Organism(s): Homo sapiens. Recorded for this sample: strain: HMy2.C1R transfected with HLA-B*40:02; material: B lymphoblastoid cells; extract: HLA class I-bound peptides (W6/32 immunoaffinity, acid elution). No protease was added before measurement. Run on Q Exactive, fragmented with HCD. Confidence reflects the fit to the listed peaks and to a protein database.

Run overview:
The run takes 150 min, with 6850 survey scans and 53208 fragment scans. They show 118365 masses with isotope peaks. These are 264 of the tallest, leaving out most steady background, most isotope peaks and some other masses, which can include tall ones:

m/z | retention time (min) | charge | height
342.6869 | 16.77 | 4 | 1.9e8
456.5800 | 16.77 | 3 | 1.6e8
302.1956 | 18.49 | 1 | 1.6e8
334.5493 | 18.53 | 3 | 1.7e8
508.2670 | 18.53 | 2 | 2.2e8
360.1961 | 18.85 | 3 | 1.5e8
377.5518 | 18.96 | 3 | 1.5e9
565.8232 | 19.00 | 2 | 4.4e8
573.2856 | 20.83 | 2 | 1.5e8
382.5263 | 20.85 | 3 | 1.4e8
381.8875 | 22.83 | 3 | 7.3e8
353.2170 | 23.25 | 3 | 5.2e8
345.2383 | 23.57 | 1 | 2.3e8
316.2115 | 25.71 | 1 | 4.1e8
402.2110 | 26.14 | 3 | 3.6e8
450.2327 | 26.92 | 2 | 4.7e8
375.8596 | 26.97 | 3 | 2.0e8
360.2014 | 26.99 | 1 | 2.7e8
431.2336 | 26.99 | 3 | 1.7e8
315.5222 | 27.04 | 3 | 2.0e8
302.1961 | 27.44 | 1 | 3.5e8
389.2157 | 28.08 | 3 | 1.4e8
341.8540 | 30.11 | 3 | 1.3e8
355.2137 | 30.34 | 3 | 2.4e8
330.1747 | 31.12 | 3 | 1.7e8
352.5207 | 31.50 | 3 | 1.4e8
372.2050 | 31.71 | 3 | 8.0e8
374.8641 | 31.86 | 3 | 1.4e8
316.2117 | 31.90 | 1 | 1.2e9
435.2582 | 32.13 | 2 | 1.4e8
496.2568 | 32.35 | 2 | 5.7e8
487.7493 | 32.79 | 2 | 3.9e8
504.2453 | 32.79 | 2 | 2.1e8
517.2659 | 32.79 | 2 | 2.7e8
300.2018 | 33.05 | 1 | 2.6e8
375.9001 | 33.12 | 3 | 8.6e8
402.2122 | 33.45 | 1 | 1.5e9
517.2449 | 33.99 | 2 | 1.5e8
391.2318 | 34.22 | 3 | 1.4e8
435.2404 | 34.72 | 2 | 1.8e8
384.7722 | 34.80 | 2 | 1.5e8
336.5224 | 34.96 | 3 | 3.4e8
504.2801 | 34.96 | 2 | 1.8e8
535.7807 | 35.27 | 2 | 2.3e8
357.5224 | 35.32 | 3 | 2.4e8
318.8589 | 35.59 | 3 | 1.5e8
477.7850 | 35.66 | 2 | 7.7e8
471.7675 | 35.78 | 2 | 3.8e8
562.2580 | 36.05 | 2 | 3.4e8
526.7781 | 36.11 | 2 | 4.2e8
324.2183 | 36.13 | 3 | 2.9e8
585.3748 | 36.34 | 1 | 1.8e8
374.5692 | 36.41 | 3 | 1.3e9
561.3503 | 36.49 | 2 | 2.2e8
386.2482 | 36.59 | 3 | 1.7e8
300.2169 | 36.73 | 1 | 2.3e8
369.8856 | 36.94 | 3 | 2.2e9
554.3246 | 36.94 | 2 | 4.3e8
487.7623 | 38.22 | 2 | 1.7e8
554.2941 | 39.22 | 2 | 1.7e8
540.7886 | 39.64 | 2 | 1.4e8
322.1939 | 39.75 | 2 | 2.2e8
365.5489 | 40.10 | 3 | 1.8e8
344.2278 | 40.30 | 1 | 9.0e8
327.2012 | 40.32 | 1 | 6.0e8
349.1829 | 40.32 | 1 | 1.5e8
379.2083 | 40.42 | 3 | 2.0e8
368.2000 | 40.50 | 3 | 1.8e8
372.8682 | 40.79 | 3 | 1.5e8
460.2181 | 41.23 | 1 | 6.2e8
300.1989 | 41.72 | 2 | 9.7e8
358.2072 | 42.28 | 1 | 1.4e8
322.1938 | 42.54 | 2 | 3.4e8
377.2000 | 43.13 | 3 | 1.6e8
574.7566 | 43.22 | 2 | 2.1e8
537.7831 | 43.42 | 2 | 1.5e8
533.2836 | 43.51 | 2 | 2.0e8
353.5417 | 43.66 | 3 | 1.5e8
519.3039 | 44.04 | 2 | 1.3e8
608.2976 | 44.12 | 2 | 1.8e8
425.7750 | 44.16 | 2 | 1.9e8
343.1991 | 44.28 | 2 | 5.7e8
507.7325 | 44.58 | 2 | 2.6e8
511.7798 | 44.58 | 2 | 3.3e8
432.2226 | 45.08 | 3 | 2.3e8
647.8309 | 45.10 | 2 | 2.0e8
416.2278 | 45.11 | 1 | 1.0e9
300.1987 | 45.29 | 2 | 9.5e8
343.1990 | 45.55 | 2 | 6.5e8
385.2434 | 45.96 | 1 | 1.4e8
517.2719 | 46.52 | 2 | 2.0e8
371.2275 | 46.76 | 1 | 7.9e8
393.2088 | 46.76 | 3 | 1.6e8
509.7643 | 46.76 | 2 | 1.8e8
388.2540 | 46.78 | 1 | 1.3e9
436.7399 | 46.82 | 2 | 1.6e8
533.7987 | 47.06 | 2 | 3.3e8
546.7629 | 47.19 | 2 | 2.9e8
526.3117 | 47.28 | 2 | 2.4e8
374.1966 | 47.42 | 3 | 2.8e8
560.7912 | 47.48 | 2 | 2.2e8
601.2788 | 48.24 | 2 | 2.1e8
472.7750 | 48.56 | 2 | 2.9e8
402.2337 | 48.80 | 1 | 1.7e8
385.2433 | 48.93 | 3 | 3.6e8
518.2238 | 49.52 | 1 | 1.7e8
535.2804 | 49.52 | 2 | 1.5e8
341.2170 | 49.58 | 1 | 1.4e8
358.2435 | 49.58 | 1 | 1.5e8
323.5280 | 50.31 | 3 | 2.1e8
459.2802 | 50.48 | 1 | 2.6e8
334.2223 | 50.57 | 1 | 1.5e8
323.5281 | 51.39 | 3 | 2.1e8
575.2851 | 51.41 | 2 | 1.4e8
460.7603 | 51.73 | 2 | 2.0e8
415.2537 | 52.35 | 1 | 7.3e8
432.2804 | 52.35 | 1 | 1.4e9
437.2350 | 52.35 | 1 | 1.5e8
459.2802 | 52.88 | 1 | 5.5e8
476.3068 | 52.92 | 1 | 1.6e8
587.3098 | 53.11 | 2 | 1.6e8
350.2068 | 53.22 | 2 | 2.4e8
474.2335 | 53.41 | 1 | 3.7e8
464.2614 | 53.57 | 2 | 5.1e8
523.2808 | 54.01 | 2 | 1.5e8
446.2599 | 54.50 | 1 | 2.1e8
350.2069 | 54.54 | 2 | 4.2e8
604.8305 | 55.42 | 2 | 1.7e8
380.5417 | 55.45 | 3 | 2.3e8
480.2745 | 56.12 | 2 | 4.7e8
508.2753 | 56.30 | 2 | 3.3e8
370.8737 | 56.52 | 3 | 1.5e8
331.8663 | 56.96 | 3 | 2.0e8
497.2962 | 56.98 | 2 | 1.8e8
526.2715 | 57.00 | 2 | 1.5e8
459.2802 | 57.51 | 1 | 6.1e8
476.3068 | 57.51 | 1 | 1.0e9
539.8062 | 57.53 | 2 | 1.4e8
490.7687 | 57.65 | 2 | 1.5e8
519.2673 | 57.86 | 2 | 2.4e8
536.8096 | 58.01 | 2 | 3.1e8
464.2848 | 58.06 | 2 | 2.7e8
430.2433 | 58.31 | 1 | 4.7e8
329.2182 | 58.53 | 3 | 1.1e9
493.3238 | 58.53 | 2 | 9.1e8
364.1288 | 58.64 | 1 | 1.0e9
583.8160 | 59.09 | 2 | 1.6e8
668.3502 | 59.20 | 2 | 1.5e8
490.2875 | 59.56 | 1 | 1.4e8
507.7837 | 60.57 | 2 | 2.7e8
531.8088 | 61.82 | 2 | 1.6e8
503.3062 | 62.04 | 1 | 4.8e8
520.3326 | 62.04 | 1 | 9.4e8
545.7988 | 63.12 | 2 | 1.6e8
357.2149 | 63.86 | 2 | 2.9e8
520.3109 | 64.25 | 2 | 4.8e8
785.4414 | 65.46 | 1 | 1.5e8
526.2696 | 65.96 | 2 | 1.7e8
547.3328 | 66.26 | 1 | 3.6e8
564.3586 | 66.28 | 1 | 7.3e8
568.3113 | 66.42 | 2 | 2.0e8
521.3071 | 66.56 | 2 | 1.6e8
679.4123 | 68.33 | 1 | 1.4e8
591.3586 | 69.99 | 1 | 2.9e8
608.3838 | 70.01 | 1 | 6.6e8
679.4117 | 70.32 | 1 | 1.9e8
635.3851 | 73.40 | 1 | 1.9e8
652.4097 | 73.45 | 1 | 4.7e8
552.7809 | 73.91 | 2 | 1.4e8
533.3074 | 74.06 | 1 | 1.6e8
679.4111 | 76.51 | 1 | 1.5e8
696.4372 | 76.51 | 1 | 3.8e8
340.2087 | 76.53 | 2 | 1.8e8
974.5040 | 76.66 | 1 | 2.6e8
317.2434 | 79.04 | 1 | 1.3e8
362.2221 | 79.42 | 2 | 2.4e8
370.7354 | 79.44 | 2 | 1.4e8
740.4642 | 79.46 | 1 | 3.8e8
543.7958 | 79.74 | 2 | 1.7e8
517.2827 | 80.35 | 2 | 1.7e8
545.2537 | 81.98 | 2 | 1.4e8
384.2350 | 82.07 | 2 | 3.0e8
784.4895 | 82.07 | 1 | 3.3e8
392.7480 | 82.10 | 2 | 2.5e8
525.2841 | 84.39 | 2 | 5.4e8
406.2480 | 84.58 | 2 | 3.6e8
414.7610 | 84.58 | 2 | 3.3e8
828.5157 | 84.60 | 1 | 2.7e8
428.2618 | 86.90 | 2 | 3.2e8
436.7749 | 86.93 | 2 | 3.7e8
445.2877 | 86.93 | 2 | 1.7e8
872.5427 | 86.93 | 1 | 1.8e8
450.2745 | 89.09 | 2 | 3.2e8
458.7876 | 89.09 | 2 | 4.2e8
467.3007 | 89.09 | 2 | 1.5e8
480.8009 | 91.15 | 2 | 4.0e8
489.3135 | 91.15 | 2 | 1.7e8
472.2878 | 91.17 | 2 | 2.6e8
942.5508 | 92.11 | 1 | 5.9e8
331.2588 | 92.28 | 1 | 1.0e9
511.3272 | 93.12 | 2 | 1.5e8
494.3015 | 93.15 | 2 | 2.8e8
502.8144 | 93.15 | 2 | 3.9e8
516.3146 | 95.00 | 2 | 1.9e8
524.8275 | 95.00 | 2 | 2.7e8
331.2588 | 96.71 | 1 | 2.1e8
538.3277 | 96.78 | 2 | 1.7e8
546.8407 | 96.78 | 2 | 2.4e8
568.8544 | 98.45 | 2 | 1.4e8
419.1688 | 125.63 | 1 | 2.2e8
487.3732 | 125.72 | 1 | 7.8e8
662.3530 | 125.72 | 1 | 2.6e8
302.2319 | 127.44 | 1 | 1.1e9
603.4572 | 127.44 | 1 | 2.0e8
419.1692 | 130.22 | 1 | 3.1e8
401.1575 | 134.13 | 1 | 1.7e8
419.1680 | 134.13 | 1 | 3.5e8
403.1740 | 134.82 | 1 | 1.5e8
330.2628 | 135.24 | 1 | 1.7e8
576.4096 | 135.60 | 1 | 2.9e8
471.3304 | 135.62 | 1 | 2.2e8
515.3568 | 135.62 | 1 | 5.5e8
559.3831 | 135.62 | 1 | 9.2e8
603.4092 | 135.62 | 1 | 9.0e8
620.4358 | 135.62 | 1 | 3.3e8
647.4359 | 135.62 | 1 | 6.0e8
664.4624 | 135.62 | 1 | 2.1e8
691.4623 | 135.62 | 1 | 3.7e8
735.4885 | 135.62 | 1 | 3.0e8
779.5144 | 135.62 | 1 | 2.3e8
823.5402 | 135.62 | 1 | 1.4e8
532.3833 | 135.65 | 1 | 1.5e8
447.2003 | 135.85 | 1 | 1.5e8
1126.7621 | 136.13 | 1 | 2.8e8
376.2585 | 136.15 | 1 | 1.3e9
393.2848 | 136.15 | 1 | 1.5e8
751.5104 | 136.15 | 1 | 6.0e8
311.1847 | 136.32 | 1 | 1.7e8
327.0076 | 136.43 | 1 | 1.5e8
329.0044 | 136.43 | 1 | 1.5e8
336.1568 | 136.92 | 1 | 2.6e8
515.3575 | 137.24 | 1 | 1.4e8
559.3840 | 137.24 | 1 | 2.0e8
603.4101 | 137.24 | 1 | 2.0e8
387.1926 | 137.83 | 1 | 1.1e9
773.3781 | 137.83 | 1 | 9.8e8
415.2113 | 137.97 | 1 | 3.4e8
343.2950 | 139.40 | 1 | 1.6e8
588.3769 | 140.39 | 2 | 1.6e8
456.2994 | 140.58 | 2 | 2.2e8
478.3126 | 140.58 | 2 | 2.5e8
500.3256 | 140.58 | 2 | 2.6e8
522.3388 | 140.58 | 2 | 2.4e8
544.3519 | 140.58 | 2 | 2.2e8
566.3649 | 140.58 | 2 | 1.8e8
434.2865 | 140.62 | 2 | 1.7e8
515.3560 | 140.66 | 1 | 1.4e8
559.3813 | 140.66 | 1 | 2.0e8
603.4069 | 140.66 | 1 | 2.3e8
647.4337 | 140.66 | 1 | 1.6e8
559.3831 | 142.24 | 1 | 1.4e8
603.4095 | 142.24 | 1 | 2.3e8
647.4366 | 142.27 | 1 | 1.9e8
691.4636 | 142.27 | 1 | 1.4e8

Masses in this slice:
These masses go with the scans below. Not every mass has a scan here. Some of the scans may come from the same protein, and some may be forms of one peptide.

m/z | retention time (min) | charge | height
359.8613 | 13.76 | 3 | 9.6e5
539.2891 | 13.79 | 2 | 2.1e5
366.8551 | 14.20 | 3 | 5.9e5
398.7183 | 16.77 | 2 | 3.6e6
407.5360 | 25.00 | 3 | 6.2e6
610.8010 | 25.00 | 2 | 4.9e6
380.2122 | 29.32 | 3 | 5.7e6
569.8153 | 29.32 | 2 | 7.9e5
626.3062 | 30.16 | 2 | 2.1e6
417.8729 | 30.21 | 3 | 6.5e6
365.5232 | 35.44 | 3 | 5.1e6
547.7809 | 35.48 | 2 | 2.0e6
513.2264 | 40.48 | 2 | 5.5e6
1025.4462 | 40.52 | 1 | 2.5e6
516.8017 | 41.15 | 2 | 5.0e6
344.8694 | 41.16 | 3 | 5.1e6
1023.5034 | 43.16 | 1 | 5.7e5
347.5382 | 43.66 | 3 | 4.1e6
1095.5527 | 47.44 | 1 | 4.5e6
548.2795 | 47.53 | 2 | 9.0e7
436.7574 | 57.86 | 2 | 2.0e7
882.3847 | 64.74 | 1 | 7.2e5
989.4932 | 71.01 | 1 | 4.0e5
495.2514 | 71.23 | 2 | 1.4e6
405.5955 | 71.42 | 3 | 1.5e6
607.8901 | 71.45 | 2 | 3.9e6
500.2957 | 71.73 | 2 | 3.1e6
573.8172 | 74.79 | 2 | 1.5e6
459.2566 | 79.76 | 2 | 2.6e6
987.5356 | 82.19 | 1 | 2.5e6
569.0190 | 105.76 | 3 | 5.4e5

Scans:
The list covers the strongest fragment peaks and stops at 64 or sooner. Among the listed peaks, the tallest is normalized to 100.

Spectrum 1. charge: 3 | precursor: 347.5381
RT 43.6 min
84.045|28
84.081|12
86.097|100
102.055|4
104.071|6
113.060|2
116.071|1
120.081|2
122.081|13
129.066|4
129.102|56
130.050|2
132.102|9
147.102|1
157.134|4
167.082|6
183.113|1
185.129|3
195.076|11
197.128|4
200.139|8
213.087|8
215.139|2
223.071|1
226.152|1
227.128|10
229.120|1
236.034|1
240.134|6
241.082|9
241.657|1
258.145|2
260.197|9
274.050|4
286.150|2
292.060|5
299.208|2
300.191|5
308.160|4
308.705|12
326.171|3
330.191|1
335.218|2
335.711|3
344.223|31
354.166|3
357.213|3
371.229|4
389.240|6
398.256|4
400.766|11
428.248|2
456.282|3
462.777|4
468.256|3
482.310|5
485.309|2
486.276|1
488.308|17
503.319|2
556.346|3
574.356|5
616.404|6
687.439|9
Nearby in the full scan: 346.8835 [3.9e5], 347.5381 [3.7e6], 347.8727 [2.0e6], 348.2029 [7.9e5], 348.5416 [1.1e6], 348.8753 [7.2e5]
What each peak is:
ion	m/z
y2+ +IK	260.197
y4+ +KD	503.319
y5+ +A	574.356
y6+ +L	687.439
y6++	344.223
y7++ +I	400.766
b2+ +[-17.0265]-QE	241.082
b3+ +I	354.166
y1-H2O+	129.102
y3-H2O+	357.213
y4-H2O+	485.309
y5-H2O+	556.346
y6-H2O++	335.218
y6-NH3++	335.711
y8-H2O++	456.282
b2-H2O+	223.071
a1+	84.045
a2+	213.087
a3+	326.171
internal LA-CO	157.134
internal LA	185.129
internal AK	200.139
internal DI	229.120
internal LAKD	428.248
imm. K-NH3	84.081
imm. L/I	86.097
imm. E	102.055
Likeliest peptide: [-17.0265]-QEILAKDIK
Est. probability: 99%
Close rivals: none in contention

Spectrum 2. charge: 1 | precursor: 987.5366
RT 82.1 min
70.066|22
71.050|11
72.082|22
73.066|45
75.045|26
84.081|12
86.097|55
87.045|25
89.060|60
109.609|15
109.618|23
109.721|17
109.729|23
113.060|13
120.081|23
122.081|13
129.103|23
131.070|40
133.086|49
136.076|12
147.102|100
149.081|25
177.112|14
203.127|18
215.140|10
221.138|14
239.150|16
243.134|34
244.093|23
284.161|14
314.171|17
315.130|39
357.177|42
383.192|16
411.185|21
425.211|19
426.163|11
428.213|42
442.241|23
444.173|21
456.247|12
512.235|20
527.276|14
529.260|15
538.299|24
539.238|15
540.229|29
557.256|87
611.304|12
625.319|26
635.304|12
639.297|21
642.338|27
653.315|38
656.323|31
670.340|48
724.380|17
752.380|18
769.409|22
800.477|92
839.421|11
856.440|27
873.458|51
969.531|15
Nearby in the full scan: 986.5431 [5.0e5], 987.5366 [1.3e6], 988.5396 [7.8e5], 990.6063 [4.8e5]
What each peak is:
ion	m/z
b2+ +LE	243.134
b3+ +A	314.171
b4+ +N	428.213
b5+ +E	557.256
b6+ +I	670.340
b7+ +V	769.409
b8+ +S	856.440
b4-NH3+	411.185
b5-NH3+	540.229
b6-NH3+	653.315
b7-NH3+	752.380
b8-NH3+	839.421
a2+	215.140
a5+	529.260
precursor-H2O+	969.531
internal EAN	315.130
internal NEI	357.177
internal EANE	444.173
internal NEIV	456.247
imm. V	72.082
imm. L/I	86.097
Likeliest peptide: LEANEIVSL
Est. probability: 90%
Close rivals: none in contention

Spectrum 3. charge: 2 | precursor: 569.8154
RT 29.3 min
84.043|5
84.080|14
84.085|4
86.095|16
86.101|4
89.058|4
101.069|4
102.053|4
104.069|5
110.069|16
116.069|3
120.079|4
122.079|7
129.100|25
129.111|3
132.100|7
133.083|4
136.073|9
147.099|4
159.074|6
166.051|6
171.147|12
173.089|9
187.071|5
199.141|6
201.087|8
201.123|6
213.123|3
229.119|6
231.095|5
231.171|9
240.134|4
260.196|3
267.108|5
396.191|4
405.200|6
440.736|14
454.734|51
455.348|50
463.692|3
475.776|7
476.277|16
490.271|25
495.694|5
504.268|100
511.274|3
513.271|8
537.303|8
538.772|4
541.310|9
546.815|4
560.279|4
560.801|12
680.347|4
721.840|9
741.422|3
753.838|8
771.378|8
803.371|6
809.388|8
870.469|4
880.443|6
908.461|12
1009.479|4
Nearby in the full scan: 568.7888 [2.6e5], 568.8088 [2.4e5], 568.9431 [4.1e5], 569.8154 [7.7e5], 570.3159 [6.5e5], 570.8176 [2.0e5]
What each peak is:
ion	m/z
y1+ +L	132.100
y2+ +V	231.171
b2+ +HE	267.108
b5+ +REK	680.347
b6+ +E	809.388
b6++	405.200
b7+ +V	908.461
b7++	454.734
b8++ +V	504.268
b6-H2O++	396.191
precursor-H2O++	560.801
imm. E-H2O	84.043
imm. K-NH3	84.080
imm. L/I	86.095
imm. H	110.069
Likeliest peptide: HEREKEVVL
Est. probability: 99%
Close rivals: none in contention

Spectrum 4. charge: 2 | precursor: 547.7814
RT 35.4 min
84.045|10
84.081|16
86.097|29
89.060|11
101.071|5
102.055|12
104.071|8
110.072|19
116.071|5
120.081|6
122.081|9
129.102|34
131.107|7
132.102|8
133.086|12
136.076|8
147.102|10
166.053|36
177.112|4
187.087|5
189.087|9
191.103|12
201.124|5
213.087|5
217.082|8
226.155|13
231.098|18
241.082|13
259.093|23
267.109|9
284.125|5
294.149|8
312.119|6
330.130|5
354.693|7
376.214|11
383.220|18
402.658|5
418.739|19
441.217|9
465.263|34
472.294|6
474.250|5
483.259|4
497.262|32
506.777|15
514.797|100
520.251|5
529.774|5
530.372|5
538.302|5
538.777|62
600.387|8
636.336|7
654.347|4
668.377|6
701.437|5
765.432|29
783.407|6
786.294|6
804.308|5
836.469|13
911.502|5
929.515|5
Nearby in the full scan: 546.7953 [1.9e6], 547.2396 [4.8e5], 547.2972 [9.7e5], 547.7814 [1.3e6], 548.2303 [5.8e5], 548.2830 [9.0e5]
What each peak is:
ion	m/z
y1+ +M[+15.9949]	166.053
y2+ +K	294.149
y3+ +F	441.217
y5+ +KV	668.377
y6+ +P	765.432
y6++	383.220
y7+ +A	836.469
y7++	418.739
y8++ +E	483.259
b2+ +EE	259.093
b3+ +A	330.130
b6+ +PKV	654.347
b8+ +FK	929.515
b8++	465.263
y6-CH4SO+	701.437
y8-H2O++	474.250
b2-H2O+	241.082
b3-H2O+	312.119
b6-H2O+	636.336
b7-H2O+	783.407
b8-H2O+	911.502
a1+	102.055
a2+	231.098
precursor-H2O++	538.777
internal PK	226.155
internal PKVF	472.294
internal PKVFK	600.387
imm. E-H2O	84.045
imm. K-NH3	84.081
imm. F	120.081
Likeliest peptide: EEAPKVFKM[+15.9949]
Est. probability: 99%
Close rivals: none in contention

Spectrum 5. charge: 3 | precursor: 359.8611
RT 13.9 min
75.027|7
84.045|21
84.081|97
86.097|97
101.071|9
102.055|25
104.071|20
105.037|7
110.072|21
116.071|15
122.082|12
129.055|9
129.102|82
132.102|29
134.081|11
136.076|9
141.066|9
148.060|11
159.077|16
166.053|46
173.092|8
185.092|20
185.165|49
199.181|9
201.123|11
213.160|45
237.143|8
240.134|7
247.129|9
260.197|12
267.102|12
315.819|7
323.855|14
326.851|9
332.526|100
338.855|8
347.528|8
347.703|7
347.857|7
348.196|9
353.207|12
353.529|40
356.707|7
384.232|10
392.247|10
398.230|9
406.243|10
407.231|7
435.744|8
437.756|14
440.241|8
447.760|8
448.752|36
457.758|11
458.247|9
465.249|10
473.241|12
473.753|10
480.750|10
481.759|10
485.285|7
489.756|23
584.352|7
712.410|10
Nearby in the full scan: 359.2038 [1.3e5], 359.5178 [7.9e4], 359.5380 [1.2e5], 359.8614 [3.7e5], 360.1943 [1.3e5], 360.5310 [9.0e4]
What each peak is:
ion	m/z
y1+ +M[+15.9949]	166.053
y2+ +T	267.102
y8++	489.756
b5+	584.352
b6+ +Q	712.410
b6++	356.707
b7++ +V	406.243
y8-CH4SO++	457.758
y8-H2O++	480.750
b6-H2O++	347.703
b6-NH3++	348.196
b8-H2O++	447.760
a2+	201.123
imm. E-H2O	84.045
imm. K-NH3	84.081
imm. Q	101.071
imm. E	102.055
Likeliest peptide: VERAKQVTM[+15.9949]
Est. probability: 90%
Close rivals: none in contention

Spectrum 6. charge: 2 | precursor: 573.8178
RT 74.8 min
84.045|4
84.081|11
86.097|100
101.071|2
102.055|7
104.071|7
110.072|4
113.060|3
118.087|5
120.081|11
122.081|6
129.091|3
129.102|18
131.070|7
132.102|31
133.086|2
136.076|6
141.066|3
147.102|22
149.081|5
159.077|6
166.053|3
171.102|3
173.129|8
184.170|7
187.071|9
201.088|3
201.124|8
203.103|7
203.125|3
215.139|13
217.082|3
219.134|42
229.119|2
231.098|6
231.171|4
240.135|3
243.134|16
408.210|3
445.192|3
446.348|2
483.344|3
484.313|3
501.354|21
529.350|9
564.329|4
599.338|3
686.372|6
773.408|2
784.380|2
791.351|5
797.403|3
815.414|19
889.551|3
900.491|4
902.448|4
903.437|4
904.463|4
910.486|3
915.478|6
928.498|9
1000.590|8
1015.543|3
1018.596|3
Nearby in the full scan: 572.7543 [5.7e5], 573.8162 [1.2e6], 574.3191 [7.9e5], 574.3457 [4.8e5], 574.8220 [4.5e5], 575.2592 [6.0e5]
What each peak is:
ion	m/z
y1+ +L	132.102
y2+ +S	219.134
b2+ +LE	243.134
b4+ +KL	484.313
b5+ +D	599.338
b7+ +TD	815.414
b7++	408.210
b8+ +I	928.498
y2-H2O+	201.124
b7-H2O+	797.403
b8-H2O+	910.486
a2+	215.139
internal DT	217.082
internal LD	229.119
internal LDTD	445.192
imm. E-H2O	84.045
imm. K-NH3	84.081
imm. L/I	86.097
imm. E	102.055
Likeliest peptide: LEKLDTDISL
Est. probability: 99%
Close rivals: none in contention

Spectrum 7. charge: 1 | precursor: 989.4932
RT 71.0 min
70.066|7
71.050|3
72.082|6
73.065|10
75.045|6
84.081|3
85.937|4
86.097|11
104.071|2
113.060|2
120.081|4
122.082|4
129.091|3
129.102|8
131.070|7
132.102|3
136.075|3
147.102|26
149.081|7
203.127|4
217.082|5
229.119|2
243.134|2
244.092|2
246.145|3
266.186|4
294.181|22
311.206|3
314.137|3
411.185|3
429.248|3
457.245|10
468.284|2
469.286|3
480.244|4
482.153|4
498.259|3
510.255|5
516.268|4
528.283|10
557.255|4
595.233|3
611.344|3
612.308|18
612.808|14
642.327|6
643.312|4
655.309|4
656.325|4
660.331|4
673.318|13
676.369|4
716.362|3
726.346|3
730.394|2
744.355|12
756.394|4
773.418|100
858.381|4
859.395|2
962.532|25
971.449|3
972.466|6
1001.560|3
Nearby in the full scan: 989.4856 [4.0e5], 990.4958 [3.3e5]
What each peak is:
ion	m/z
y1+ +L	132.102
y2+ +N	246.145
y4+ +YA	480.244
y6+ +PV	676.369
y7+ +P	773.418
b2+ +SE	217.082
b3+ +P	314.137
b4+ +P	411.185
b5+ +V	510.255
b6+ +Y	673.318
b7+ +A	744.355
y7-NH3+	756.394
b6-H2O+	655.309
b7-H2O+	726.346
a7+	716.362
precursor-NH3+	972.466
internal PPV	294.181
internal PPVY	457.245
internal PPVYA	528.283
internal PPVYAN	642.327
imm. P	70.066
imm. V	72.082
imm. L/I	86.097
imm. Y	136.075
Likeliest peptide: SEPPVYANL
Est. probability: 99%
Close rivals: none in contention

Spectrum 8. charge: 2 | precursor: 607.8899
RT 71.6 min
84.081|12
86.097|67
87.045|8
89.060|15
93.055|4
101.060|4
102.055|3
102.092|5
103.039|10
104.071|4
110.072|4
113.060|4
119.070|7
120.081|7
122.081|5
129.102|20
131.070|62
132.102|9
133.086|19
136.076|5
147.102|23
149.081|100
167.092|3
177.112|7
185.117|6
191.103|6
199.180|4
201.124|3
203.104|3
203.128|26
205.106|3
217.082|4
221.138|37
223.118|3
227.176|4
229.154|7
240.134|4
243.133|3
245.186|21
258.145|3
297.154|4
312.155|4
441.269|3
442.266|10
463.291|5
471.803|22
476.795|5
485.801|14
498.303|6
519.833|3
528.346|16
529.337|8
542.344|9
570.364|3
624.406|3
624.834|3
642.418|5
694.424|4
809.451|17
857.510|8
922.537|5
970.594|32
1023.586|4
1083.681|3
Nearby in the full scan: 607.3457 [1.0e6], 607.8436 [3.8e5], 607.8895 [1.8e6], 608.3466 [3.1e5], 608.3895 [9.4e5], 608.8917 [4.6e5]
What each peak is:
ion	m/z
y1+ +L	132.102
y2+ +I	245.186
b2+ +KE	258.145
b4+ +AI	442.266
b5+ +K	570.364
b8+ +SSL	857.510
b9+ +I	970.594
b9++	485.801
b10+ +I	1083.681
b10++	542.344
y2-H2O+	227.176
b2-H2O+	240.134
b3-NH3+	312.155
b9-H2O++	476.795
imm. K-NH3	84.081
imm. L/I	86.097
imm. E	102.055
Likeliest peptide: KEAIKSSLIIL
Est. probability: 99%
Close rivals: none in contention

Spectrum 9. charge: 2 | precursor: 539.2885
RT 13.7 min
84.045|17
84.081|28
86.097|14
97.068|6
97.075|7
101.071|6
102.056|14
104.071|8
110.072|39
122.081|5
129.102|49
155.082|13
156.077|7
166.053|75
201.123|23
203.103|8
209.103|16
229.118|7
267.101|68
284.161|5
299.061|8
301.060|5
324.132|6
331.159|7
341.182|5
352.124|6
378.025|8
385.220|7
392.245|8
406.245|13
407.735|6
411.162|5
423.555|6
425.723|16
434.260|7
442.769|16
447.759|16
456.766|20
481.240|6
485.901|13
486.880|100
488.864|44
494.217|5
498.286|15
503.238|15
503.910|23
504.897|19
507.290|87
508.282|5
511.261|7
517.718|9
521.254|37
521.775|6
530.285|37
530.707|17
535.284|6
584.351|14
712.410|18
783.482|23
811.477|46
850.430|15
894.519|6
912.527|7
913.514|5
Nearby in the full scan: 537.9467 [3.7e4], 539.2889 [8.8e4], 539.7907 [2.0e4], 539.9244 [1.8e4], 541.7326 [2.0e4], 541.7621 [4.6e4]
The same neutral mass as scan 5, at another charge and at about the same time. Recurring here: that scan's b5+, b6+, b7++, y1+ and y2+.
What each peak is:
ion	m/z
y1+ +M[+15.9949]	166.053
y2+ +T	267.101
b2+ +VE	229.118
b3+ +R	385.220
b5+ +AK	584.351
b6+ +Q	712.410
b7+ +V	811.477
b7++	406.245
b8+ +T	912.527
b8++	456.766
y2-CH4SO+	203.103
y8-NH3++	481.240
b8-H2O+	894.519
b8-H2O++	447.759
a2+	201.123
a7+	783.482
precursor-CH4SO++	507.290
precursor-H2O++	530.285
imm. E-H2O	84.045
imm. K-NH3	84.081
imm. Q	101.071
imm. E	102.056
Likeliest peptide: VERAKQVTM[+15.9949]
Est. probability: 99%
Close rivals: none in contention

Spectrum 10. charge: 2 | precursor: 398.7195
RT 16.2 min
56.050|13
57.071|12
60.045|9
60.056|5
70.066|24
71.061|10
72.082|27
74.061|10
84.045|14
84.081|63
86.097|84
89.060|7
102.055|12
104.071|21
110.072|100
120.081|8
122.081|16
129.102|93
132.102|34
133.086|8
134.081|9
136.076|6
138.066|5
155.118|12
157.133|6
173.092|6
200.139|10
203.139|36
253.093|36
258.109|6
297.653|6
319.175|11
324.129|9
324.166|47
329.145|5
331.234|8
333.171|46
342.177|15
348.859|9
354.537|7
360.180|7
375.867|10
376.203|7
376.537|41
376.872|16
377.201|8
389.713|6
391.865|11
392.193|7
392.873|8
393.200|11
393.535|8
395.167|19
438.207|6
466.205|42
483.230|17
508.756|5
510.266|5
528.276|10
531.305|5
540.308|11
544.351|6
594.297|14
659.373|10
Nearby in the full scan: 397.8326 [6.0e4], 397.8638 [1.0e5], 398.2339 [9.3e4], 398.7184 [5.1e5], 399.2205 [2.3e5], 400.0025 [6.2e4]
What each peak is:
ion	m/z
y1+ +L	132.102
y2+ +A	203.139
y3+ +K	331.234
y7+	659.373
b2+ +HD	253.093
b3+ +A	324.129
b4+ +A	395.167
b5+ +A	466.205
b6+ +K	594.297
b6++	297.653
b7++ +A	333.171
b7-H2O++	324.166
a5+	438.207
precursor-H2O++	389.713
internal AK	200.139
internal DAA	258.109
internal DAAA	329.145
imm. K-NH3	84.081
imm. L/I	86.097
imm. H	110.072
Likeliest peptide: HDAAAKAL
Est. probability: 99%
Close rivals: none in contention

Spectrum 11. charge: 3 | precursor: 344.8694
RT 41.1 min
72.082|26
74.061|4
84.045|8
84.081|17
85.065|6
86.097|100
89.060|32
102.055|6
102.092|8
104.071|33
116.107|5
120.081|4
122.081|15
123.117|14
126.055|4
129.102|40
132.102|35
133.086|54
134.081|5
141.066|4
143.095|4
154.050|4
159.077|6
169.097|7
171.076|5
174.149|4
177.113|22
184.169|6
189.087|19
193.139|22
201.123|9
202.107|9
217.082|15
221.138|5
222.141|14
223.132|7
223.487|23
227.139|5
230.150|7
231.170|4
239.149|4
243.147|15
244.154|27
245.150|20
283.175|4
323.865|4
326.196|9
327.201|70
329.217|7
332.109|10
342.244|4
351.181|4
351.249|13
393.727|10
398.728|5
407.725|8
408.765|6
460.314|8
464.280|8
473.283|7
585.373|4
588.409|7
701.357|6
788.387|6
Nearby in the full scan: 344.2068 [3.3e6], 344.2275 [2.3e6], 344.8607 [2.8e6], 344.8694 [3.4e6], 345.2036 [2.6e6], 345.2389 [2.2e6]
What each peak is:
ion	m/z
y1+ +L	132.102
y2+ +V	231.170
y4+ +TK	460.314
y5+ +K	588.409
y6++ +L	351.249
y7++ +D	408.765
y8++ +E	473.283
b2+ +SE	217.082
b3+ +D	332.109
y8-H2O++	464.280
a2+	189.087
internal TKV	329.217
imm. V	72.082
imm. T	74.061
imm. E-H2O	84.045
imm. K-NH3	84.081
imm. L/I	86.097
imm. E	102.055
Likeliest peptide: SEDLKTKVL
Est. probability: 99%
Close rivals: none in contention

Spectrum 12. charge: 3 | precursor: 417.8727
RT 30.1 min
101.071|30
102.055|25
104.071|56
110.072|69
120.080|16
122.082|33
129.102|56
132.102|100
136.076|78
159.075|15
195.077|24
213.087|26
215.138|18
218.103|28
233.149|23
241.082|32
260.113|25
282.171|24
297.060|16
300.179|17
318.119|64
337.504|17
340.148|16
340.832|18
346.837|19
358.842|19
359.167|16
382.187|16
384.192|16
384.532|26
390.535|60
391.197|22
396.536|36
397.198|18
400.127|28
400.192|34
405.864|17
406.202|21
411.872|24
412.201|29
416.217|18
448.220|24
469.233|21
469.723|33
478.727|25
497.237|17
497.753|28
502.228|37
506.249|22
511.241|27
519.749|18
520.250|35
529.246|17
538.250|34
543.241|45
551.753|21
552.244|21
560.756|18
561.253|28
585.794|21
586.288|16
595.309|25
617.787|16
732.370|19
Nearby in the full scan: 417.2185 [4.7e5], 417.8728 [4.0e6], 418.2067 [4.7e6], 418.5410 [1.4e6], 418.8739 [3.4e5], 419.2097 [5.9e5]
What each peak is:
ion	m/z
y1+ +L	132.102
y2+ +T	233.149
y5+ +KSM[+15.9949]	595.309
y6+ +H	732.370
y7++ +Y	448.220
y8++ +V	497.753
b9++	560.756
y2-H2O+	215.138
b2-NH3+	241.082
b3-NH3+	340.148
b4-H2O+	502.228
b6-H2O++	384.192
b9-H2O++	551.753
b9-NH3++	552.244
a1+	101.071
precursor-H2O+++	411.872
precursor-NH3+++	412.201
imm. E	102.055
imm. H	110.072
imm. Y	136.076
Likeliest peptide: QEVYHKSM[+15.9949]TL
Est. probability: 99%
Close rivals: none in contention

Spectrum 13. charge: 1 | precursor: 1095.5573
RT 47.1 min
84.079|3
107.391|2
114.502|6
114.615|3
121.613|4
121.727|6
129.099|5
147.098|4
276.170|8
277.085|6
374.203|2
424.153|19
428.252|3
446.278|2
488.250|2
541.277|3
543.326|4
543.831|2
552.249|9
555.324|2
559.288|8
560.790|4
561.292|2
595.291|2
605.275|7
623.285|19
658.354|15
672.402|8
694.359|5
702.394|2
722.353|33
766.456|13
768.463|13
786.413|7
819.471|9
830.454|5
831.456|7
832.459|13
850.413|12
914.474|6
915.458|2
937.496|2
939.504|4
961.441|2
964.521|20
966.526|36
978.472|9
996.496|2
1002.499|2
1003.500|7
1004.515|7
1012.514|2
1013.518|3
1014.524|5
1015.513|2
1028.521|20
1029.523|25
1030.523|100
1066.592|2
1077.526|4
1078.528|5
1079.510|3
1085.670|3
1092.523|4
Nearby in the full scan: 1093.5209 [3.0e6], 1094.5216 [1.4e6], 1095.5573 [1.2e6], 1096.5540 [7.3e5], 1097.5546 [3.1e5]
What each peak is:
ion	m/z
y3+ +QQV	374.203
y6+ +KAV	672.402
y7+ +F	819.471
b2+ +M[+15.9949]E	277.085
b3+ +F	424.153
b4+ +K	552.249
b5+ +A	623.285
b6+ +V	722.353
b7+ +Q	850.413
b8+ +Q	978.472
b4-CH4SO+	488.250
b5-CH4SO+	559.288
b5-H2O+	605.275
b6-CH4SO+	658.354
b7-CH4SO+	786.413
b8-CH4SO+	914.474
b8-NH3+	961.441
a5+	595.291
a6+	694.359
precursor-NH3+	1078.528
internal FKAV	446.278
imm. K-NH3	84.079
Likeliest peptide: M[+15.9949]EFKAVQQV
Est. probability: 90%
Close rivals: none in contention

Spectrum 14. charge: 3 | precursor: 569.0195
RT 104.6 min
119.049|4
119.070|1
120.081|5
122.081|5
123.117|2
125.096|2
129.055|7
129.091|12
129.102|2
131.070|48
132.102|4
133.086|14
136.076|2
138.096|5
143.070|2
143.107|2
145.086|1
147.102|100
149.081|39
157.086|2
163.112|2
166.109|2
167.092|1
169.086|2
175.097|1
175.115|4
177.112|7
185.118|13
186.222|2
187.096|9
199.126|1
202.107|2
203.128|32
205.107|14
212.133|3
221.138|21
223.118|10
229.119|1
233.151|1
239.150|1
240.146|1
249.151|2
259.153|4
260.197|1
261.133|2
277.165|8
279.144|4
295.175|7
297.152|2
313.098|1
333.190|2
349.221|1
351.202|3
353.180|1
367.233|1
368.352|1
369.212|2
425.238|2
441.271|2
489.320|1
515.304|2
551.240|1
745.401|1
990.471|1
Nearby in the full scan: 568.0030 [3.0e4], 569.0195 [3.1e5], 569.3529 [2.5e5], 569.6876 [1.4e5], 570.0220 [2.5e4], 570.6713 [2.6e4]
What each peak is: no assignments
Likeliest peptide: not identified

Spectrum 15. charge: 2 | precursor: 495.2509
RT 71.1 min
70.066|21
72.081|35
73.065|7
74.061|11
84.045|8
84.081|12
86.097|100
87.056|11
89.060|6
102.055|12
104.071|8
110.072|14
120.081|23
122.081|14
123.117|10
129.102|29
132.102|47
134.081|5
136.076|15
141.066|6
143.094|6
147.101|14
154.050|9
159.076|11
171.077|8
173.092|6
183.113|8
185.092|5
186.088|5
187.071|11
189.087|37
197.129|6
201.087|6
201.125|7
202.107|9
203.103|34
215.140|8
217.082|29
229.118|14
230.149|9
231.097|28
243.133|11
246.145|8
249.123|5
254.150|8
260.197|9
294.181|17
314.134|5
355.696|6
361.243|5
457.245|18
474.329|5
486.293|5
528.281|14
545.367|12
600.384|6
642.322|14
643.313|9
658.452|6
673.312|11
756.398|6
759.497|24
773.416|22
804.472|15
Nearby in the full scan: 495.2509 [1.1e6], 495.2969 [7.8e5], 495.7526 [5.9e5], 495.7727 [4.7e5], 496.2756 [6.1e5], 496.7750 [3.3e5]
The same neutral mass as scan 7, in a different charge state and at about the same time. The peaks in common include that scan's b2+, b3+, b6+, y1+, y2+ and y7+.
What each peak is:
ion	m/z
y1+ +L	132.102
y2+ +N	246.145
y7+	773.416
b2+ +SE	217.082
b3+ +P	314.134
b6+ +PVY	673.312
y2-NH3+	229.118
y7-NH3+	756.398
a2+	189.087
internal PPV	294.181
internal PPVY	457.245
internal PPVYA	528.281
internal PPVYAN	642.322
imm. P	70.066
imm. V	72.081
imm. E-H2O	84.045
imm. L/I	86.097
imm. N	87.056
imm. E	102.055
imm. Y	136.076
Likeliest peptide: SEPPVYANL
Est. probability: 99%
Close rivals: none in contention
Probable second peptide in the scan: TETLALTKL (2+, m/z 495.30): b2+ 231.097, y2+ 260.197, y3+ 361.243, y4+ 474.329, y5+ 545.367, y6+ 658.452, y7+ 759.497

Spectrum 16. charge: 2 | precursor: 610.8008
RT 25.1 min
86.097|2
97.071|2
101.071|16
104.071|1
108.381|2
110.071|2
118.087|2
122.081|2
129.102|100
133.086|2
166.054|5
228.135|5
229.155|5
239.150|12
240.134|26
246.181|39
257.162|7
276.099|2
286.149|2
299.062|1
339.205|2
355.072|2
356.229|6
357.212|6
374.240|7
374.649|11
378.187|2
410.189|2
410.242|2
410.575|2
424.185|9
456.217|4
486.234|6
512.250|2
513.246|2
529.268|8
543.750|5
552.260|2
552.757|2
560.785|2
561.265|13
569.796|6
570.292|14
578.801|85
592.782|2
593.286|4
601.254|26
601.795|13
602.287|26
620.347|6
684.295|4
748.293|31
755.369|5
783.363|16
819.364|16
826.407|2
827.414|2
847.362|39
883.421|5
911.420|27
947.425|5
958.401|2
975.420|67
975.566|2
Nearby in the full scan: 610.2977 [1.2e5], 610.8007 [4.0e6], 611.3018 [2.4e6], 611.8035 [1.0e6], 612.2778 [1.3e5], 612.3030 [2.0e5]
What each peak is:
ion	m/z
y1+ +V	118.087
y2+ +K	246.181
y3+ +Q	374.240
y5+ +M[+15.9949]V	620.347
b2+ +RE	286.149
b4+ +AE	486.234
b5+ +D	601.254
b6+ +M[+15.9949]	748.293
b6++	374.649
b7+ +V	847.362
b7++	424.185
b8+ +Q	975.420
b9++ +K	552.260
y2-NH3+	229.155
y3-H2O+	356.229
y3-NH3+	357.212
b6-CH4SO+	684.295
b7-CH4SO+	783.363
b8-CH4SO+	911.420
b8-NH3+	958.401
b9-NH3++	543.750
a7+	819.364
a8+	947.425
precursor-CH4SO++	578.801
precursor-H2O++	601.795
precursor-NH3++	602.287
internal VQ	228.135
internal QK	257.162
imm. Q	101.071
Likeliest peptide: REAEDM[+15.9949]VQKV
Est. probability: 99%
Close rivals: none in contention

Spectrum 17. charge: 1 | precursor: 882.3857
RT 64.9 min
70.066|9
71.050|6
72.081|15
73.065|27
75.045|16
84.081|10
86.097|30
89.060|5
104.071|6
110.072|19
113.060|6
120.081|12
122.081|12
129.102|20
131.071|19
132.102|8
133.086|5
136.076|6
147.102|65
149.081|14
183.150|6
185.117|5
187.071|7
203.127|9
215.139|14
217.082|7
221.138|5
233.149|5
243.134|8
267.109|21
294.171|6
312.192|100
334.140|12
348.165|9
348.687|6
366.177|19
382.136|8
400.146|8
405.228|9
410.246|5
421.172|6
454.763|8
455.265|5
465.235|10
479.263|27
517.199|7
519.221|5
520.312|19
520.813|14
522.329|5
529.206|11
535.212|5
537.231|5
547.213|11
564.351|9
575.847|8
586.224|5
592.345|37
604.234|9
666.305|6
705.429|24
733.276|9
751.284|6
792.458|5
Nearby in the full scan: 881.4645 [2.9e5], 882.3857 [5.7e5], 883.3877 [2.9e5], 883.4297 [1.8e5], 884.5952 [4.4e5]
What each peak is:
ion	m/z
y1+ +L	132.102
y4+ +FGE	465.235
y7+ +GGS	666.305
b2+ +SE	217.082
b8+	751.284
y2-H2O+	243.134
b5-H2O+	400.146
b6-H2O+	547.213
b7-H2O+	604.234
b8-H2O+	733.276
imm. L/I	86.097
imm. F	120.081
Likeliest peptide: SEGGSFGEL
Est. probability: 90%
Close rivals: none in contention

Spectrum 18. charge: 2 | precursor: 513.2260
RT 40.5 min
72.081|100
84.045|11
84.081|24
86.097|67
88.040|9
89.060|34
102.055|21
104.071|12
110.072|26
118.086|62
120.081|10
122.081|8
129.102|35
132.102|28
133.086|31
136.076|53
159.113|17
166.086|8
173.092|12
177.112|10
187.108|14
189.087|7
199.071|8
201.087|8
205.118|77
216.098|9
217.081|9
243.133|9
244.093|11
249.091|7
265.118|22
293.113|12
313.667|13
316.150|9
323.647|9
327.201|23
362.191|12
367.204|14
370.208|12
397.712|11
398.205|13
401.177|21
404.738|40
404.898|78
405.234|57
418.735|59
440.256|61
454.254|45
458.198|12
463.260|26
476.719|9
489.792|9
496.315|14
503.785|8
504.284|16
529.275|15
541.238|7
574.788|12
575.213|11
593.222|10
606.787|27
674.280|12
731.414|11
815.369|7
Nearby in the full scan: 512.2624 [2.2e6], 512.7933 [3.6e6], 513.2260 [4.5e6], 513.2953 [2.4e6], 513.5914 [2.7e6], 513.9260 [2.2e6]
What each peak is:
ion	m/z
y1+ +V	118.086
y2+ +S	205.118
b2+ +NE	244.093
b5+ +TM[+15.9949]T	593.222
y2-H2O+	187.108
y3-H2O+	316.150
b5-H2O+	575.213
b6-H2O+	674.280
a2+	216.098
imm. V	72.081
imm. E-H2O	84.045
imm. E	102.055
Likeliest peptide: NETM[+15.9949]TVESV
Est. probability: 99%
Close rivals: none in contention

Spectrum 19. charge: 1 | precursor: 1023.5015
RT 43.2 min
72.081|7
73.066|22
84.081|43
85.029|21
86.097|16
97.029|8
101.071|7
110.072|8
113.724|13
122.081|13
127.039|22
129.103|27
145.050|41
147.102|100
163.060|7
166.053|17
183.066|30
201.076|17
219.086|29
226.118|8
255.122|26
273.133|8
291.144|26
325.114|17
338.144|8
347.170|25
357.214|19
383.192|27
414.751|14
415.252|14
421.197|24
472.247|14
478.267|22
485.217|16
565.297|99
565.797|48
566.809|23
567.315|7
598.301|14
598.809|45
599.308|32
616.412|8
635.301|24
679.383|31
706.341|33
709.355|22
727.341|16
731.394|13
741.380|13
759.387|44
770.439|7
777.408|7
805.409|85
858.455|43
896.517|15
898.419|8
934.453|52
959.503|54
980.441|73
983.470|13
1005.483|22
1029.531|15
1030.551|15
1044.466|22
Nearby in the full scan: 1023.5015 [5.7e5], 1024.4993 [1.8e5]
What each peak is:
ion	m/z
y1+ +M[+15.9949]	166.053
b4+	472.247
b7+ +SSI	759.387
b8+ +V	858.455
b7-H2O+	741.380
a7+	731.394
precursor-CH4SO+	959.503
precursor-H2O+	1005.483
imm. V	72.081
imm. K-NH3	84.081
imm. L/I	86.097
Likeliest peptide: KEDVSSIVM[+15.9949]
Est. probability: 85%
Close rivals: none of these (prob. 15%)

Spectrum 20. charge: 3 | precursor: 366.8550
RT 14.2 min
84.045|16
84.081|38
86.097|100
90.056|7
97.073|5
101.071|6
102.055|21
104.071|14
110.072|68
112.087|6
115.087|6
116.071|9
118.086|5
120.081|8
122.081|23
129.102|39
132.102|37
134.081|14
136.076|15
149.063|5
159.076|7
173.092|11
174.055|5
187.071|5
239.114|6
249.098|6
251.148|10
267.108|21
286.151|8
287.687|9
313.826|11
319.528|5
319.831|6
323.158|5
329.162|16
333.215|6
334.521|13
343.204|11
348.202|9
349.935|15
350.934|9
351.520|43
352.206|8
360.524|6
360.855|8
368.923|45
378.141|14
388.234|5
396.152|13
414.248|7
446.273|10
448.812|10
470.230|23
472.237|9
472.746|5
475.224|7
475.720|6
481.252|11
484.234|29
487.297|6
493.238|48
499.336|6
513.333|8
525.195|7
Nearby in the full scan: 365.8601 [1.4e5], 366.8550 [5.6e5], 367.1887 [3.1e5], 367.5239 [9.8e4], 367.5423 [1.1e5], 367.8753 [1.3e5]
What each peak is:
ion	m/z
y1+ +L	132.102
y4+ +RSA	446.273
y5++ +K	287.687
y6++ +E	352.206
y8++ +EE	481.252
b2+ +HE	267.108
b3+ +E	396.152
b4+ +E	525.195
b8++	484.234
y6-H2O++	343.204
b2-H2O+	249.098
b3-H2O+	378.141
b8-H2O++	475.224
b8-NH3++	475.720
a2+	239.114
precursor-H2O+++	360.855
internal EKR	414.248
imm. E-H2O	84.045
imm. K-NH3	84.081
imm. L/I	86.097
imm. E	102.055
imm. H	110.072
imm. R-NH3	112.087
Likeliest peptide: HEEEKRSAL
Est. probability: 99%
Close rivals: none in contention

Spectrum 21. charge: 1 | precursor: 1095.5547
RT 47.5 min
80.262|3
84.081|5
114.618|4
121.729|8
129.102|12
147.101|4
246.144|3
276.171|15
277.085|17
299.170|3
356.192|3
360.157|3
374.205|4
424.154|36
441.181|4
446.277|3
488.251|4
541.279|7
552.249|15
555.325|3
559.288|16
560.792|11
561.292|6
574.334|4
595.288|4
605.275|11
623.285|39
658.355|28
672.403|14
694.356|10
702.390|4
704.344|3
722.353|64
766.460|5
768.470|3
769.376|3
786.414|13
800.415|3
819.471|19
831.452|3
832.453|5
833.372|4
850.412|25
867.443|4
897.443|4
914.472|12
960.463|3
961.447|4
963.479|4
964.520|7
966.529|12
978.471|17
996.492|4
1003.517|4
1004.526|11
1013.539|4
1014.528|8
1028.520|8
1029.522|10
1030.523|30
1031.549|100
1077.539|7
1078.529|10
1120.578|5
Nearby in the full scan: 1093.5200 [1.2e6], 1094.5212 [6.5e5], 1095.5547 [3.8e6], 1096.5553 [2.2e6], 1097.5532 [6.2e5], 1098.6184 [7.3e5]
The same precursor as scan 13 and at about the same time. Recurring here: that scan's b4+, b5+, b6+, b7+, b8+, y3+, y6+ and y7+.
What each peak is:
ion	m/z
y2+ +QV	246.144
y3+ +Q	374.205
y6+ +KAV	672.403
y7+ +F	819.471
b2+ +M[+15.9949]E	277.085
b3+ +F	424.154
b4+ +K	552.249
b5+ +A	623.285
b6+ +V	722.353
b7+ +Q	850.412
b8+ +Q	978.471
y3-H2O+	356.192
b3-CH4SO+	360.157
b4-CH4SO+	488.251
b5-CH4SO+	559.288
b5-H2O+	605.275
b6-CH4SO+	658.355
b6-H2O+	704.344
b7-CH4SO+	786.414
b8-CH4SO+	914.472
b8-H2O+	960.463
b8-NH3+	961.447
a5+	595.288
a6+	694.356
precursor-CH4SO+	1031.549
precursor-H2O+	1077.539
precursor-NH3+	1078.529
internal FK	276.171
internal AVQ	299.170
internal FKAV	446.277
imm. K-NH3	84.081
Likeliest peptide: M[+15.9949]EFKAVQQV
Est. probability: 99%
Close rivals: none in contention

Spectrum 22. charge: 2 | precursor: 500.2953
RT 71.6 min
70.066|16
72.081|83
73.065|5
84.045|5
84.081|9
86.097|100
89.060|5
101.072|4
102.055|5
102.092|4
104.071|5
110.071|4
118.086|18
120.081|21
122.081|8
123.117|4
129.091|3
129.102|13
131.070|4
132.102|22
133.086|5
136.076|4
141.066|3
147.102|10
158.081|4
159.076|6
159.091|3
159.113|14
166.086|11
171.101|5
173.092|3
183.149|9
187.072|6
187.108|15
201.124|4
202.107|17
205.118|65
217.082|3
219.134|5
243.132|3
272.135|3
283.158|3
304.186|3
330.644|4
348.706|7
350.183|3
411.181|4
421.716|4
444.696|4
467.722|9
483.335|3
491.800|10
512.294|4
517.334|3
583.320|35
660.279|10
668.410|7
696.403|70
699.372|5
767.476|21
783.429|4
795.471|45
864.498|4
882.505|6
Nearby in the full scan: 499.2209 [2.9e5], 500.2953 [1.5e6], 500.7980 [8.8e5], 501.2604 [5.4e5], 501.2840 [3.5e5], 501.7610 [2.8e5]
What each peak is:
ion	m/z
y1+ +V	118.086
y2+ +S	205.118
y3+ +V	304.186
b2+ +RD	272.135
b5+ +PTL	583.320
b6+ +L	696.403
b6++	348.706
b7+ +V	795.471
b8+ +S	882.505
y2-H2O+	187.108
b5-H2O++	283.158
b8-H2O+	864.498
a6+	668.410
a7+	767.476
imm. P	70.066
imm. V	72.081
imm. L/I	86.097
Likeliest peptide: RDPTLLVSV
Est. probability: 99%
Close rivals: none in contention

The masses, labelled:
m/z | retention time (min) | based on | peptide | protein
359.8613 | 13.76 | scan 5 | VERAKQVTM[+15.9949] | TLE1 (or a close relative)
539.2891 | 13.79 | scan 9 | VERAKQVTM[+15.9949] | TLE1 (or a close relative)
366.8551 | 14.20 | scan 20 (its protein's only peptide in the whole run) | HEEEKRSAL | KIF13B (rests on one peptide)
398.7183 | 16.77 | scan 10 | HDAAAKAL | STAU1
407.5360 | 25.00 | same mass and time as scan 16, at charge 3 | REAEDM[+15.9949]VQKV | MAD1L1
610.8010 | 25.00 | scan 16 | REAEDM[+15.9949]VQKV | MAD1L1
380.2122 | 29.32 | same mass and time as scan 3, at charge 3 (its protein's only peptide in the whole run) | HEREKEVVL | TNIP2 (rests on one peptide)
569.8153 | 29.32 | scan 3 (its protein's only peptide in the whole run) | HEREKEVVL | TNIP2 (rests on one peptide)
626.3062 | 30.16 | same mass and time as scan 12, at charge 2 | QEVYHKSM[+15.9949]TL | PSMA5
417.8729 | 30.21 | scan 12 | QEVYHKSM[+15.9949]TL | PSMA5
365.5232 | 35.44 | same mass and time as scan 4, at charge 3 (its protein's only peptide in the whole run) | EEAPKVFKM[+15.9949] | TMEM126B (rests on one peptide)
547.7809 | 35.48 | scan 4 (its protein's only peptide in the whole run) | EEAPKVFKM[+15.9949] | TMEM126B (rests on one peptide)
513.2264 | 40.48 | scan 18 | NETM[+15.9949]TVESV | PSMA5
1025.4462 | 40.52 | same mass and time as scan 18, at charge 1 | NETM[+15.9949]TVESV | PSMA5
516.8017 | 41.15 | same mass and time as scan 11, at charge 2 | SEDLKTKVL | EXOC3
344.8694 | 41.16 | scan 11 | SEDLKTKVL | EXOC3
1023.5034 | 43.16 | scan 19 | KEDVSSIVM[+15.9949] | SYNE1
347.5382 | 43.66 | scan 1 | [-17.0265]-QEILAKDIK | SYNE1
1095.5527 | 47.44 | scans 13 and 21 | M[+15.9949]EFKAVQQV | POMP
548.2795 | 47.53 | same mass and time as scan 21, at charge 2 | M[+15.9949]EFKAVQQV | POMP
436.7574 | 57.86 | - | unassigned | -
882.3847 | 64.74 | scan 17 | SEGGSFGEL | PRKAR1B
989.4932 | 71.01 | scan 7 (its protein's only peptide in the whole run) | SEPPVYANL | JUN (rests on one peptide)
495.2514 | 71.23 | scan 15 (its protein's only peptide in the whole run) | SEPPVYANL | JUN (rests on one peptide)
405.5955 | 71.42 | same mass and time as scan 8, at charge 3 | KEAIKSSLIIL | PSMA5
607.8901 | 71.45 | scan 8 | KEAIKSSLIIL | PSMA5
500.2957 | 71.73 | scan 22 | RDPTLLVSV | EXOC3
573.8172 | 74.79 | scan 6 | LEKLDTDISL | NELFCD
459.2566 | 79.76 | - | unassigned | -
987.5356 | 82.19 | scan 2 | LEANEIVSL | EXOC3
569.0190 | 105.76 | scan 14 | unassigned | -

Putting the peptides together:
- Scans 1 and 19: 2 peptides of Nesprin-1 (SYNE1, Q8NF91). These scans cover residues 6419-6427 and 7093-7101 of its 8797 residues.
- Scans 2, 11 and 22: 3 peptides of Exocyst complex component 3 (EXOC3, O60645). These scans cover residues 204-212, 331-339 and 443-451 of its 745 residues.
- Scans 8, 12 and 18: 3 peptides of Proteasome subunit alpha type-5 (PSMA5, P28066). These scans cover residues 104-112 and 182-202 of its 241 residues.